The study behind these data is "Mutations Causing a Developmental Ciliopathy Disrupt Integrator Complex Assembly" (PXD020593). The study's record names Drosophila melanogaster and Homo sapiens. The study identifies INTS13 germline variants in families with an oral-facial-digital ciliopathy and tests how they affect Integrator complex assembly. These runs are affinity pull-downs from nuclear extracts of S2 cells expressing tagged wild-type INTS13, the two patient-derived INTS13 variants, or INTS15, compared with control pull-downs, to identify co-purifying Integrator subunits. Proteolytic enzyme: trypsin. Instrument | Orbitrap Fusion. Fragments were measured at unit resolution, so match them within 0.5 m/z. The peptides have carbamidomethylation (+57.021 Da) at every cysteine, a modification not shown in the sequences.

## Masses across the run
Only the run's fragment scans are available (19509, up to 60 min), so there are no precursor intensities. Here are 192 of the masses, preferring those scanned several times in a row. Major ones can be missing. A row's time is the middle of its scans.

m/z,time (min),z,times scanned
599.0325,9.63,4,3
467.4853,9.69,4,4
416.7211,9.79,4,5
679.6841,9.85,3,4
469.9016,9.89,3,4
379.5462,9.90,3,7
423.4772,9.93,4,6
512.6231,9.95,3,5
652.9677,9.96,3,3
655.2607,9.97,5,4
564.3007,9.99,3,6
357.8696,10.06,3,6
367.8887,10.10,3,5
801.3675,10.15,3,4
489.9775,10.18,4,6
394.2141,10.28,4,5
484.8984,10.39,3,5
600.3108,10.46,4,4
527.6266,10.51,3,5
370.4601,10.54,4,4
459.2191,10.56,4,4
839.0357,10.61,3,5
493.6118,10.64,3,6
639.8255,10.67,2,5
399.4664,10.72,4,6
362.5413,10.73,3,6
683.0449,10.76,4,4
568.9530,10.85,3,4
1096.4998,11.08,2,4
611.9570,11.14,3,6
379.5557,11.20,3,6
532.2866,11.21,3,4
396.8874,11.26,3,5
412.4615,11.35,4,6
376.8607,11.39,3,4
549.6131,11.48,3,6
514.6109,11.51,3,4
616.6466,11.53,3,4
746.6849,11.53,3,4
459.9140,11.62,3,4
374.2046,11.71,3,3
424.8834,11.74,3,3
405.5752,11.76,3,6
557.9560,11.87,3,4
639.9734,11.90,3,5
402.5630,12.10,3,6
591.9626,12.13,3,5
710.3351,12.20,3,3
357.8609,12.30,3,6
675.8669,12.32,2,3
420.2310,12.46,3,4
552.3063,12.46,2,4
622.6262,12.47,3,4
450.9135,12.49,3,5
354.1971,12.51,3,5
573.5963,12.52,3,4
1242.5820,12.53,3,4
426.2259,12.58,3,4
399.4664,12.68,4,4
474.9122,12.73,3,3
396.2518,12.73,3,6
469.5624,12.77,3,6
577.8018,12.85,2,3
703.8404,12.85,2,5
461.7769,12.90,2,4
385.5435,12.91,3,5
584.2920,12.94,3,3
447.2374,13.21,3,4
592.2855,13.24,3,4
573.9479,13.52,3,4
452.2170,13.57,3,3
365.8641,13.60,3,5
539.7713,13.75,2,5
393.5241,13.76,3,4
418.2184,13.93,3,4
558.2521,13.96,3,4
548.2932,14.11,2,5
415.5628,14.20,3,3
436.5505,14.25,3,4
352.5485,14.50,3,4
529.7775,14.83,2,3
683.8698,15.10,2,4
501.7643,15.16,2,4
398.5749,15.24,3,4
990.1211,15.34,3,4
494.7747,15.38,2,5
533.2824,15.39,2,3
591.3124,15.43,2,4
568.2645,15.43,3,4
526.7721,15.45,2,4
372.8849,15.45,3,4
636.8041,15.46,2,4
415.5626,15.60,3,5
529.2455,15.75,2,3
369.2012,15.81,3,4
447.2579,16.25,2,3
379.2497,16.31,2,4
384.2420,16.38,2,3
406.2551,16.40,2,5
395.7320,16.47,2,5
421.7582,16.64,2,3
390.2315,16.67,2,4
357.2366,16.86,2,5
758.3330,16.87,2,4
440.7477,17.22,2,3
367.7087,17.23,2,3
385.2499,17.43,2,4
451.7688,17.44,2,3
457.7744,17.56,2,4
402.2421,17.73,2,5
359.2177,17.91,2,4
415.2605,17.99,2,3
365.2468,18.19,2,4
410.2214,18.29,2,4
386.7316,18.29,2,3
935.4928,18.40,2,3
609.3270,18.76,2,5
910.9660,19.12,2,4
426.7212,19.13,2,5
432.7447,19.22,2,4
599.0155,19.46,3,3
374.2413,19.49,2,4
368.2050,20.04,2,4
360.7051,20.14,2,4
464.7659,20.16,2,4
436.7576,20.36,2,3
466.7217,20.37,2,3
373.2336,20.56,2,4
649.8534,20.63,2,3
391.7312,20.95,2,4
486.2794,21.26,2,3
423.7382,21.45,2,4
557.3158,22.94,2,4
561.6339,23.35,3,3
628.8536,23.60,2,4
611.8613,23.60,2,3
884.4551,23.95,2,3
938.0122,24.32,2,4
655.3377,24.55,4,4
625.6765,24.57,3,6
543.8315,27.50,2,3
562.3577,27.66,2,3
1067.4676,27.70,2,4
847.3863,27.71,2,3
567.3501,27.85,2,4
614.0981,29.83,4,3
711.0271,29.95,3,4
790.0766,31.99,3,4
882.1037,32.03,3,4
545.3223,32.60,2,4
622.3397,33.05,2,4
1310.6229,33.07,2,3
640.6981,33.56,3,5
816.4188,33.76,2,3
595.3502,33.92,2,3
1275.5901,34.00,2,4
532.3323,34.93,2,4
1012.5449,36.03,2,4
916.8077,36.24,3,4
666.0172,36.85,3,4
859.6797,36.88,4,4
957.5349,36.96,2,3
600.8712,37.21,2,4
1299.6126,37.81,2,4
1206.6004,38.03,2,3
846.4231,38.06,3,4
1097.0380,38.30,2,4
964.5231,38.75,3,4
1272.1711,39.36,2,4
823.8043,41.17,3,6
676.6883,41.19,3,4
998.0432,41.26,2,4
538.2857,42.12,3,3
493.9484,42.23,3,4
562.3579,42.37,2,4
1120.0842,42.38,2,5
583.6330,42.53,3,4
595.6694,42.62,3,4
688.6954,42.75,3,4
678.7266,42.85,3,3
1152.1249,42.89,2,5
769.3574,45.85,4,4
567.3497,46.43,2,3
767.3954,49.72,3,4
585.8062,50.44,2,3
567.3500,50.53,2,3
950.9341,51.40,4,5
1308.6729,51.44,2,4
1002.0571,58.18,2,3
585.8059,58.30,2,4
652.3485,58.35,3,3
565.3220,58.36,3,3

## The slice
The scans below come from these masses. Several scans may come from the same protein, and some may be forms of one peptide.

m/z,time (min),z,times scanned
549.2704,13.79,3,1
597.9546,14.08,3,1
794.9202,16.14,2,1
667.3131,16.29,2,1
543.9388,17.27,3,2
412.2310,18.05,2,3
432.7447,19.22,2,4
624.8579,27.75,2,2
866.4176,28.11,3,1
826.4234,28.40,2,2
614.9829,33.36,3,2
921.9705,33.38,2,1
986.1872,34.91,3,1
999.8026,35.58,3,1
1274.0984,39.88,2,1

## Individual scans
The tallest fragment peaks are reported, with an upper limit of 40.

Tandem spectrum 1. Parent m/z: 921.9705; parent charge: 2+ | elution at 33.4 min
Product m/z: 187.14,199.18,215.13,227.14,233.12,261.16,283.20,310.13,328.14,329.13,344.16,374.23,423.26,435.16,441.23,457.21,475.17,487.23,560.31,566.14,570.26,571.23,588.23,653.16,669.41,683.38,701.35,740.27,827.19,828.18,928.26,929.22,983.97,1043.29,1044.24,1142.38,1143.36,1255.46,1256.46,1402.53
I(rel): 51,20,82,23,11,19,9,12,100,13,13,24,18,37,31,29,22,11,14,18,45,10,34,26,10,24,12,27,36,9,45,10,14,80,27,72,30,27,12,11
Interpretation: TIILFLVDTSSSMCQK (confidence 0.99)
From: Integrator complex subunit 6 (IntS6, Q9W485, Drosophila melanogaster)
Peaks accounted for: y3 +CQK (435.16); y4 +M (566.14); y5 +S (653.16); y6 +S (740.27); y7 +S (827.19); y8 +T (928.26); y9 +D (1043.29); y10 +V (1142.38); y11 +L (1255.46); y12 +F (1402.53); b2 +TI (215.13); b3 +I (328.14); b4 +L (441.23); b5 +F (588.23); b6 +L (701.35); b3-H2O (310.13); b4-H2O (423.26); b5-H2O (570.26); b6-H2O (683.38); a2 (187.14); a5 (560.31); b5-H2O iso1 (571.23); y7 iso1 (828.18); y8 iso1 (929.22); y9 iso1 (1044.24); y10 iso1 (1143.36); y11 iso1 (1256.46)

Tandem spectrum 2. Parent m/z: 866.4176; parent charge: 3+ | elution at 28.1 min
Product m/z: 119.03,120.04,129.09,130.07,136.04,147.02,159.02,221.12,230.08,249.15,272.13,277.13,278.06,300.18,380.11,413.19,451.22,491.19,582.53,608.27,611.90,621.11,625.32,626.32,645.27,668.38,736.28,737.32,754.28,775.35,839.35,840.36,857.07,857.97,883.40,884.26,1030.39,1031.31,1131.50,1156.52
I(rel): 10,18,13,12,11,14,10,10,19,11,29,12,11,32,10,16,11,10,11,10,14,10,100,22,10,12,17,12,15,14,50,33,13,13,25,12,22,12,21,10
Interpretation: TQDCLGDRYMLLTFEEPPANVK (confidence 0.90)
From: Integrator complex subunit 6 (IntS6, Q9W485, Drosophila melanogaster)
Peaks accounted for: y1 +K (147.02); y6 (625.32); y7 +E (754.28); y8 +E (883.40); y9 +F (1030.39); y10 +T (1131.50); b2 +TQ (230.08); y1-H2O (129.09); y4-H2O (413.19); y6-NH3 (608.27); b11-H2O++ (668.38); b13-H2O++ (775.35); immonium F (120.04); immonium Y (136.04); y6 iso1 (626.32); y8 iso1 (884.26); y9 iso1 (1031.31)

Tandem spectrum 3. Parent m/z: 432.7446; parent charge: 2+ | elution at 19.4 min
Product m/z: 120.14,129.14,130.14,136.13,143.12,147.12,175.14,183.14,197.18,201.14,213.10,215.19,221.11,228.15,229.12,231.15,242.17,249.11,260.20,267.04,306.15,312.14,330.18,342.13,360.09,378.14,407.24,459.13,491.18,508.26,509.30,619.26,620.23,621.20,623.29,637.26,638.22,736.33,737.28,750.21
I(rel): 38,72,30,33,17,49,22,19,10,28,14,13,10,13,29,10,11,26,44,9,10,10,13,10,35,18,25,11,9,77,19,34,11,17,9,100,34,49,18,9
Interpretation: GAVETFLK (confidence 0.99)
From: Integrator complex subunit 6 (IntS6, Q9W485, Drosophila melanogaster)
Peaks accounted for: y1 +K (147.12); y2 +L (260.20); y3 +F (407.24); y4 +T (508.26); y5 +E (637.26); y6 +V (736.33); b2 +GA (129.14); b3 +V (228.15); y2-H2O (242.17); immonium F (120.14); y4 iso1 (509.30); y5 iso1 (638.22); y6 iso1 (737.28)

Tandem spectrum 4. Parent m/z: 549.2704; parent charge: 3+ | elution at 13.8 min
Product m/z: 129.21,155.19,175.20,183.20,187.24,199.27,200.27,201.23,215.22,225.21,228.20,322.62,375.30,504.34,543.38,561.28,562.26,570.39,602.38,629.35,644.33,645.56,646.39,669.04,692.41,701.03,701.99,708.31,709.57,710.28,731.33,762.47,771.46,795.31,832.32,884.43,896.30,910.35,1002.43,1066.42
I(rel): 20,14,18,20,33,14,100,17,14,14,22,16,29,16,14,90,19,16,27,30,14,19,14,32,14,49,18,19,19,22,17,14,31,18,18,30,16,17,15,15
Interpretation: NLQSHGLTSM[Oxidation]GESLR (confidence 0.99)
From: Integrator complex subunit 6 (IntS6, Q9W485, Drosophila melanogaster)
Peaks accounted for: y1 +R (175.20); y3 +SL (375.30); y4 +E (504.34); y5 +G (561.28); y6 +M[Oxidation] (708.31); y7 +S (795.31); y8 +T (896.30); y10 +GL (1066.42); y11++ +H (602.38); y13++ +QS (710.28); b2 +NL (228.20); y13-H2O++ (701.03); a2 (200.27)

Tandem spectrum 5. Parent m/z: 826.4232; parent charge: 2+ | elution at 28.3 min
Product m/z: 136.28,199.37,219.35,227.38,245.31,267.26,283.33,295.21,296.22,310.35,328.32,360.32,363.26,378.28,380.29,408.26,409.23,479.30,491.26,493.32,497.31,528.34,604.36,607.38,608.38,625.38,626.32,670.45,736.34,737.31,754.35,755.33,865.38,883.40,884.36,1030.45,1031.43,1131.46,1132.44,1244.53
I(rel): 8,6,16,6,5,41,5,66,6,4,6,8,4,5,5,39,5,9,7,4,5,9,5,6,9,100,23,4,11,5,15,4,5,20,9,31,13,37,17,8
Compared with scan 2, this peptide measures about 945.40 Da lighter. The peaks in common include that scan's y6, y7, y8, y9 and y10.
Interpretation: YMLLTFEEPPANVK (confidence 0.99)
From: Integrator complex subunit 6 (IntS6, Q9W485, Drosophila melanogaster)
Peaks accounted for: y3 +NVK (360.32); y5 +PA (528.34); y6 +P (625.38); y7 +E (754.35); y8 +E (883.40); y9 +F (1030.45); y10 +T (1131.46); y11 +L (1244.53); b2 +YM (295.21); b3 +L (408.26); y6-H2O (607.38); y6-NH3 (608.38); y8-H2O (865.38); y12-H2O++ (670.45); b5-H2O (604.36); a2 (267.26); a3 (380.29); a4 (493.32); b3 iso1 (409.23); y6 iso1 (626.32); y7 iso1 (755.33); y8 iso1 (884.36); y9 iso1 (1031.43); y10 iso1 (1132.44)

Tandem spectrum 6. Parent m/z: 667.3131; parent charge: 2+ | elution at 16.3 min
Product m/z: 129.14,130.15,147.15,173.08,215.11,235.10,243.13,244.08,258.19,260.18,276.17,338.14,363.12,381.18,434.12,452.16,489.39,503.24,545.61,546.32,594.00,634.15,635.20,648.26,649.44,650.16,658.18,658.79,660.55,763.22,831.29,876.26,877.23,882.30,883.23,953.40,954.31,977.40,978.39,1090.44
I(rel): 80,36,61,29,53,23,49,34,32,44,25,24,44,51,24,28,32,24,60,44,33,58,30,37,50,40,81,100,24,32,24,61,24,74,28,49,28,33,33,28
Interpretation: ENHATFMNELK (confidence 0.99)
From: Integrator complex subunit 6 (IntS6, Q9W485, Drosophila melanogaster)
Peaks accounted for: y1 +K (147.15); y2 +L (260.18); y4 +NE (503.24); y5 +M (634.15); y7 +TF (882.30); y8 +A (953.40); y9 +H (1090.44); y9++ (545.61); b3 +ENH (381.18); b4 +A (452.16); b7 +TFM (831.29); y1-H2O (129.14); b3-H2O (363.12); b4-H2O (434.12); p-H2O++ (658.18); y5 iso1 (635.20); y7 iso1 (883.23); y8 iso1 (954.31)

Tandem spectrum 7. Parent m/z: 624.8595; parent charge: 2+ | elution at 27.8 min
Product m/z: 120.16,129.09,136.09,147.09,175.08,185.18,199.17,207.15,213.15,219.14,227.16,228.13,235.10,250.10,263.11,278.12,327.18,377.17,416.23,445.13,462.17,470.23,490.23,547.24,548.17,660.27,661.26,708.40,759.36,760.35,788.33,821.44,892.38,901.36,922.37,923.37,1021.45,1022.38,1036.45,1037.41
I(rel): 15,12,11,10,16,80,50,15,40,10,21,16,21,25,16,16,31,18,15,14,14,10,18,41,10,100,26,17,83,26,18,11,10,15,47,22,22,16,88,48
Interpretation: VLNYVLMQLR (confidence 0.99)
From: Ran GTPase-activating protein (RanGAP, Q9VIW3, Drosophila melanogaster)
Peaks accounted for: y1 +R (175.08); y3 +QL (416.23); y4 +M (547.24); y5 +L (660.27); y6 +V (759.36); y7 +Y (922.37); y8 +N (1036.45); b2 +VL (213.15); b3 +N (327.18); b4 +Y (490.23); a2 (185.18); a4 (462.17); immonium Y (136.09); y4 iso1 (548.17); y5 iso1 (661.26); y6 iso1 (760.35); y7 iso1 (923.37); y8 iso1 (1037.41)

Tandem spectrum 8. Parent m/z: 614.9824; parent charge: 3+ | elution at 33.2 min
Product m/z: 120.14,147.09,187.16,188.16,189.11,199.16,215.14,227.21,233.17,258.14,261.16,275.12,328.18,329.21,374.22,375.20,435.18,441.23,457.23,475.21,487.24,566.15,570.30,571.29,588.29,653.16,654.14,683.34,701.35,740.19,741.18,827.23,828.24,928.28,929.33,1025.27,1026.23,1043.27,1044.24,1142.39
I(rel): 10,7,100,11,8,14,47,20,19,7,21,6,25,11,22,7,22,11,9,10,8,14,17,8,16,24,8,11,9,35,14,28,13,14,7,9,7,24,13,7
Same neutral mass as scan 1, at another charge and at about the same time. Shared peaks include scan 1's y3, y4, y5, y6, y7, y8, y9 and y10.
Interpretation: TIILFLVDTSSSMCQK (confidence 0.99)
From: Integrator complex subunit 6 (IntS6, Q9W485, Drosophila melanogaster)
Peaks accounted for: y1 +K (147.09); y2 +Q (275.12); y3 +C (435.18); y4 +M (566.15); y5 +S (653.16); y6 +S (740.19); y7 +S (827.23); y8 +T (928.28); y9 +D (1043.27); y10 +V (1142.39); b2 +TI (215.14); b3 +I (328.18); b4 +L (441.23); b5 +F (588.29); b6 +L (701.35); y2-NH3 (258.14); b5-H2O (570.30); b6-H2O (683.34); a2 (187.16); immonium F (120.14); b5-H2O iso1 (571.29); y5 iso1 (654.14); y6 iso1 (741.18); y7 iso1 (828.24); y8 iso1 (929.33); y9 iso1 (1044.24)

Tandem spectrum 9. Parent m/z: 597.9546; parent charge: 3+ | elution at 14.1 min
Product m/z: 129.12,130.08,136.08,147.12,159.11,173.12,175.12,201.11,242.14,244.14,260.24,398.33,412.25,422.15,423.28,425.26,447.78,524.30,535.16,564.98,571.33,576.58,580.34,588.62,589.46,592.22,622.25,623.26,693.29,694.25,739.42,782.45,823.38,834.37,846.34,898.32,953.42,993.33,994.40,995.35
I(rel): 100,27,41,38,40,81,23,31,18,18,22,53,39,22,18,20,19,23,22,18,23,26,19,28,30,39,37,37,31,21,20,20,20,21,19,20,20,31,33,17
Interpretation: AGWKENHATFM[Oxidation]NELK (confidence 0.99)
From: Integrator complex subunit 6 (IntS6, Q9W485, Drosophila melanogaster)
Peaks accounted for: y1 +K (147.12); y2 +L (260.24); y7 (898.32); y12++ (739.42); b2 +AG (129.12); b7++ (412.25); b8++ +A (447.78); y2-H2O (242.14); b4-H2O (425.26); b7 or b14++ (823.38); p-H2O+++ (592.22); immonium W (159.11)

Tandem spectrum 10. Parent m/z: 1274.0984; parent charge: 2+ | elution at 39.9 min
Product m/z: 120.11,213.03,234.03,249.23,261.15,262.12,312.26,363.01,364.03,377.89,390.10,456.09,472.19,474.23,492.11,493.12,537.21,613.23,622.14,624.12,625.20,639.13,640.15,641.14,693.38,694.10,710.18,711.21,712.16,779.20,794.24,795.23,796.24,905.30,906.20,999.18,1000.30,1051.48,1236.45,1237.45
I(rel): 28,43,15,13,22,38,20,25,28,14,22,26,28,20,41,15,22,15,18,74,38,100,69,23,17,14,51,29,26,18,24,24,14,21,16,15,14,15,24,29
Interpretation: [Acetyl]-STFNFASMAAQLGQEQGISFENK (confidence 0.99)
From: Ran GTPase-activating protein (RanGAP, Q9VIW3, Drosophila melanogaster)
Peaks accounted for: y2 +NK (261.15); y3 +E (390.10); y4 +F (537.21); y5 +S (624.12); y7 +GI (794.24); y9 +EQ (1051.48); y11 +GQ (1236.45); b4 (492.11); b5 +F (639.13); b6 +A (710.18); b9 +SMA (999.18); y8-NH3 (905.30); b2-H2O (213.03); b4-H2O (474.23); b5-NH3 (622.14); b7-H2O (779.20); immonium F (120.11); b4 iso1 (493.12); y5 iso1 (625.20); b6 iso1 (711.21)

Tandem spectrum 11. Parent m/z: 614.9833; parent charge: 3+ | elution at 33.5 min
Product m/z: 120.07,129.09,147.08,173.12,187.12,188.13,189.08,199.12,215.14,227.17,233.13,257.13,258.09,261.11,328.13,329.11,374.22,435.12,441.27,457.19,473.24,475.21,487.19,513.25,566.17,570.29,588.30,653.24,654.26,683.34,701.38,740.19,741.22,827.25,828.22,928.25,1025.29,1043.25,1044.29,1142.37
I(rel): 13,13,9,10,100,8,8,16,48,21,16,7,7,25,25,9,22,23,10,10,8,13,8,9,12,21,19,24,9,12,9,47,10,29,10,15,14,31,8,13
Same neutral mass as scan 1, at another charge and at about the same time. The peaks in common include that scan's y3, y4, y5, y6, y7, y8, y9 and y10.
Interpretation: TIILFLVDTSSSMCQK (confidence 0.99)
From: Integrator complex subunit 6 (IntS6, Q9W485, Drosophila melanogaster)
Peaks accounted for: y1 +K (147.08); y3 +CQ (435.12); y4 +M (566.17); y5 +S (653.24); y6 +S (740.19); y7 +S (827.25); y8 +T (928.25); y9 +D (1043.25); y10 +V (1142.37); b2 +TI (215.14); b3 +I (328.13); b4 +L (441.27); b5 +F (588.30); b6 +L (701.38); y2-H2O (257.13); y9-H2O (1025.29); y9-H2O++ (513.25); b5-H2O (570.29); b6-H2O (683.34); a2 (187.12); immonium F (120.07); y5 iso1 (654.26); y6 iso1 (741.22); y7 iso1 (828.22); y9 iso1 (1044.29)

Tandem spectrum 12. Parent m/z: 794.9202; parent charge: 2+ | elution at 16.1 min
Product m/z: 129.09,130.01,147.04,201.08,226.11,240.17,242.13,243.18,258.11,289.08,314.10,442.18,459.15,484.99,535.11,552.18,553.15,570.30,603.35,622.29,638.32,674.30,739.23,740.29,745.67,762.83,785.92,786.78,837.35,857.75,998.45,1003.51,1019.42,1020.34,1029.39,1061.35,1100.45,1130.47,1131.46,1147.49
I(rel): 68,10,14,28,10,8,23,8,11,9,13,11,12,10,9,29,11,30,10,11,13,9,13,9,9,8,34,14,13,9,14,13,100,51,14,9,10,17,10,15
Interpretation: EALKQPTFANDNIK (confidence 0.99)
From: Ran GTPase-activating protein (RanGAP, Q9VIW3, Drosophila melanogaster)
Peaks accounted for: y1 +K (147.04); y5 (603.35); y6 +A (674.30); y9 +PTF (1019.42); y10 +Q (1147.49); y11++ +K (638.32); b2 +EA (201.08); b3 +L (314.10); b4 +K (442.18); b5 +Q (570.30); b10 (1100.45); y1-H2O (129.09); y2-H2O (242.13); y10-NH3 (1130.47); b5-H2O (552.18); p-H2O++ (785.92); y9 iso1 (1020.34); y10-NH3 iso1 (1131.46)

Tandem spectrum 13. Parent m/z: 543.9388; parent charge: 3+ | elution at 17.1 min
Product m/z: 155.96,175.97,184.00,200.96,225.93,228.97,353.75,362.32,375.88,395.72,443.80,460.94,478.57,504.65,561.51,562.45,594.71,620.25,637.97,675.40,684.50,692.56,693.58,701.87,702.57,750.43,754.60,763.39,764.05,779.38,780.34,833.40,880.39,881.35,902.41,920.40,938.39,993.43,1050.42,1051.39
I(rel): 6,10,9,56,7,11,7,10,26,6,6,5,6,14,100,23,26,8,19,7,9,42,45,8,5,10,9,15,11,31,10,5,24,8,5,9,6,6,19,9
Against scan 4, this peptide measures about 15.99 Da lighter. Recurring here: scan 4's y5. Shifted by that mass, divided by the ion's charge: scan 4's y6 to 692.56, y7 to 779.38, y8 to 880.39, y10 to 1050.42, y11++ to 594.71.
Interpretation: NLQSHGLTSMGESLR (confidence 0.99)
From: Integrator complex subunit 6 (IntS6, Q9W485, Drosophila melanogaster)
Peaks accounted for: y5 (561.51); y6 +M (692.56); y7 +S (779.38); y8 +T (880.39); y9 +L (993.43); y10 +G (1050.42); y11++ +H (594.71); y12++ +S (637.97); y13++ +Q (701.87); b7 (750.43); b7++ (375.88); b9 +TS (938.39); y6-NH3 (675.40); b6-NH3 (620.25); b8-H2O (833.40); b9-H2O (920.40); b9-H2O++ (460.94); y5 iso1 (562.45); y7 iso1 (780.34); y8 iso1 (881.35); y10 iso1 (1051.39)

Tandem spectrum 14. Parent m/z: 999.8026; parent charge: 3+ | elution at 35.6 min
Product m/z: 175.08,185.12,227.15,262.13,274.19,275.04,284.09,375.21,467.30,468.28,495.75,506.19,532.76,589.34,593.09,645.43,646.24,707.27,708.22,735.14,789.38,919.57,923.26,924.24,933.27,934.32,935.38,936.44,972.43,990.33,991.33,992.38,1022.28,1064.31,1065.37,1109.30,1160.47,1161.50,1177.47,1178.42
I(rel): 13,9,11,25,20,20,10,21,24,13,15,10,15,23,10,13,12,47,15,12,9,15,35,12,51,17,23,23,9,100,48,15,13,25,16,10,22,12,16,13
Interpretation: SPVCYSLQELLLCNCGLGPEGGSMLSR (confidence 0.99)
From: Ran GTPase-activating protein (RanGAP, Q9VIW3, Drosophila melanogaster)
Peaks accounted for: y1 +R (175.08); y2 +S (262.13); y3 +L (375.21); y4 +M (506.19); y5 +S (593.09); y7 +GG (707.27); y9 +PE (933.27); y9++ (467.30); y10 +G (990.33); y10++ (495.75); y12 +GL (1160.47); b2 +SP (185.12); b3 +V (284.09); b8 (935.38); b9 +E (1064.31); b9++ (532.76); b10 +L (1177.47); b15++ (919.57); y10-H2O (972.43); b10++ or b5-H2O (589.34); y7 iso1 (708.22); y9 iso1 (934.32); y10 iso1 (991.33); b9 iso1 (1065.37); y12 iso1 (1161.50); b10 iso1 (1178.42)

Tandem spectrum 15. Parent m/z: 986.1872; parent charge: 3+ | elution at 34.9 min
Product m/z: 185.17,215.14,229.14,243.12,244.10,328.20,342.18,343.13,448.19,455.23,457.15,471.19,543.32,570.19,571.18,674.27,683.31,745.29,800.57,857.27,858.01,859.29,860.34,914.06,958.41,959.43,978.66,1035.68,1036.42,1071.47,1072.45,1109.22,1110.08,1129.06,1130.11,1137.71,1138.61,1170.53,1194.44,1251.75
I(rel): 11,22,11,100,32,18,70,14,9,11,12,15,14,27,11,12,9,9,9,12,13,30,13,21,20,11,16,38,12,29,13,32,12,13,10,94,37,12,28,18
Interpretation: LEVIDLGFNEINSDGGLVLVNAMGNKPK (confidence 0.99)
From: Ran GTPase-activating protein (RanGAP, Q9VIW3, Drosophila melanogaster)
Peaks accounted for: y2 +PK (244.10); y5 +GNK (543.32); y6 +M (674.27); y7 +A (745.29); y8 +N (859.29); y9 +V (958.41); y10 +L (1071.47); y11 +V (1170.53); y16++ (800.57); y17++ +N (857.27); y18++ +I (914.06); y19++ +E (978.66); y20++ +N (1035.68); y21++ +F (1109.22); y22++ +G (1137.71); y23++ +L (1194.44); y24++ +D (1251.75); b2 +LE (243.12); b3 +V (342.18); b4 +I (455.23); b5 +D (570.19); b6 +L (683.31); a2 (215.14); b5 iso1 (571.18); y8 iso1 (860.34); y9 iso1 (959.43); y10 iso1 (1072.45)

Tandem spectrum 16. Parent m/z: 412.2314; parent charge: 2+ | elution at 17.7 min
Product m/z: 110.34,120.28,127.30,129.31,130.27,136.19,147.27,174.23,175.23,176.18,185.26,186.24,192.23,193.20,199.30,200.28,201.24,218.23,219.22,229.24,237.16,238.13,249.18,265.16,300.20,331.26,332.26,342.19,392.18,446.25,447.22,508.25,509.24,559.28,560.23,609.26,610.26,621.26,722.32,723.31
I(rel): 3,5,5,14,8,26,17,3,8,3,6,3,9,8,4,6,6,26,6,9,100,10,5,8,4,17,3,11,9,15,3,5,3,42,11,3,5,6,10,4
Interpretation: TYLDIAK (confidence 0.99)
From: Integrator complex subunit 6 (IntS6, Q9W485, Drosophila melanogaster)
Peaks accounted for: y1 +K (147.27); y2 +A (218.23); y3 +I (331.26); y4 +D (446.25); y5 +L (559.28); y6 +Y (722.32); b2 +TY (265.16); y2-H2O (200.28); y2-NH3 (201.24); a2 (237.16); immonium Y (136.19); y4 iso1 (447.22); y5 iso1 (560.23); y6 iso1 (723.31)

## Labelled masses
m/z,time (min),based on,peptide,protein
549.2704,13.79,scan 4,NLQSHGLTSM[Oxidation]GESLR,IntS6
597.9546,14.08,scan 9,AGWKENHATFM[Oxidation]NELK,IntS6
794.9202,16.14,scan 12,EALKQPTFANDNIK,RanGAP
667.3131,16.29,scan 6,ENHATFMNELK,IntS6
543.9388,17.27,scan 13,NLQSHGLTSMGESLR,IntS6
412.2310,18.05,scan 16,TYLDIAK,IntS6
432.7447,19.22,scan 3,GAVETFLK,IntS6
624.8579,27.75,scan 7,VLNYVLMQLR,RanGAP
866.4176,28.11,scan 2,TQDCLGDRYMLLTFEEPPANVK,IntS6
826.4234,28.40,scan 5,YMLLTFEEPPANVK,IntS6
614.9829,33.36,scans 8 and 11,TIILFLVDTSSSMCQK,IntS6
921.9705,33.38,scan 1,TIILFLVDTSSSMCQK,IntS6
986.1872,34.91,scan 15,LEVIDLGFNEINSDGGLVLVNAMGNKPK,RanGAP
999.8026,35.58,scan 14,SPVCYSLQELLLCNCGLGPEGGSMLSR,RanGAP
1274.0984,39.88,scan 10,[Acetyl]-STFNFASMAAQLGQEQGISFENK,RanGAP

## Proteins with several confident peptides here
- Scans 1, 2, 3, 4, 5, 6, 8, 9, 11, 13 and 16: 8 peptides of Integrator complex subunit 6 (IntS6, Q9W485, Drosophila melanogaster). These scans cover residues 2-17, 26-40 and 45-96 of its 1284 residues.
- Scans 7, 10, 12, 14 and 15: 5 peptides of Ran GTPase-activating protein (RanGAP, Q9VIW3, Drosophila melanogaster). These scans cover residues 2-24, 134-160, 291-318, 539-548 and 571-584 of its 596 residues.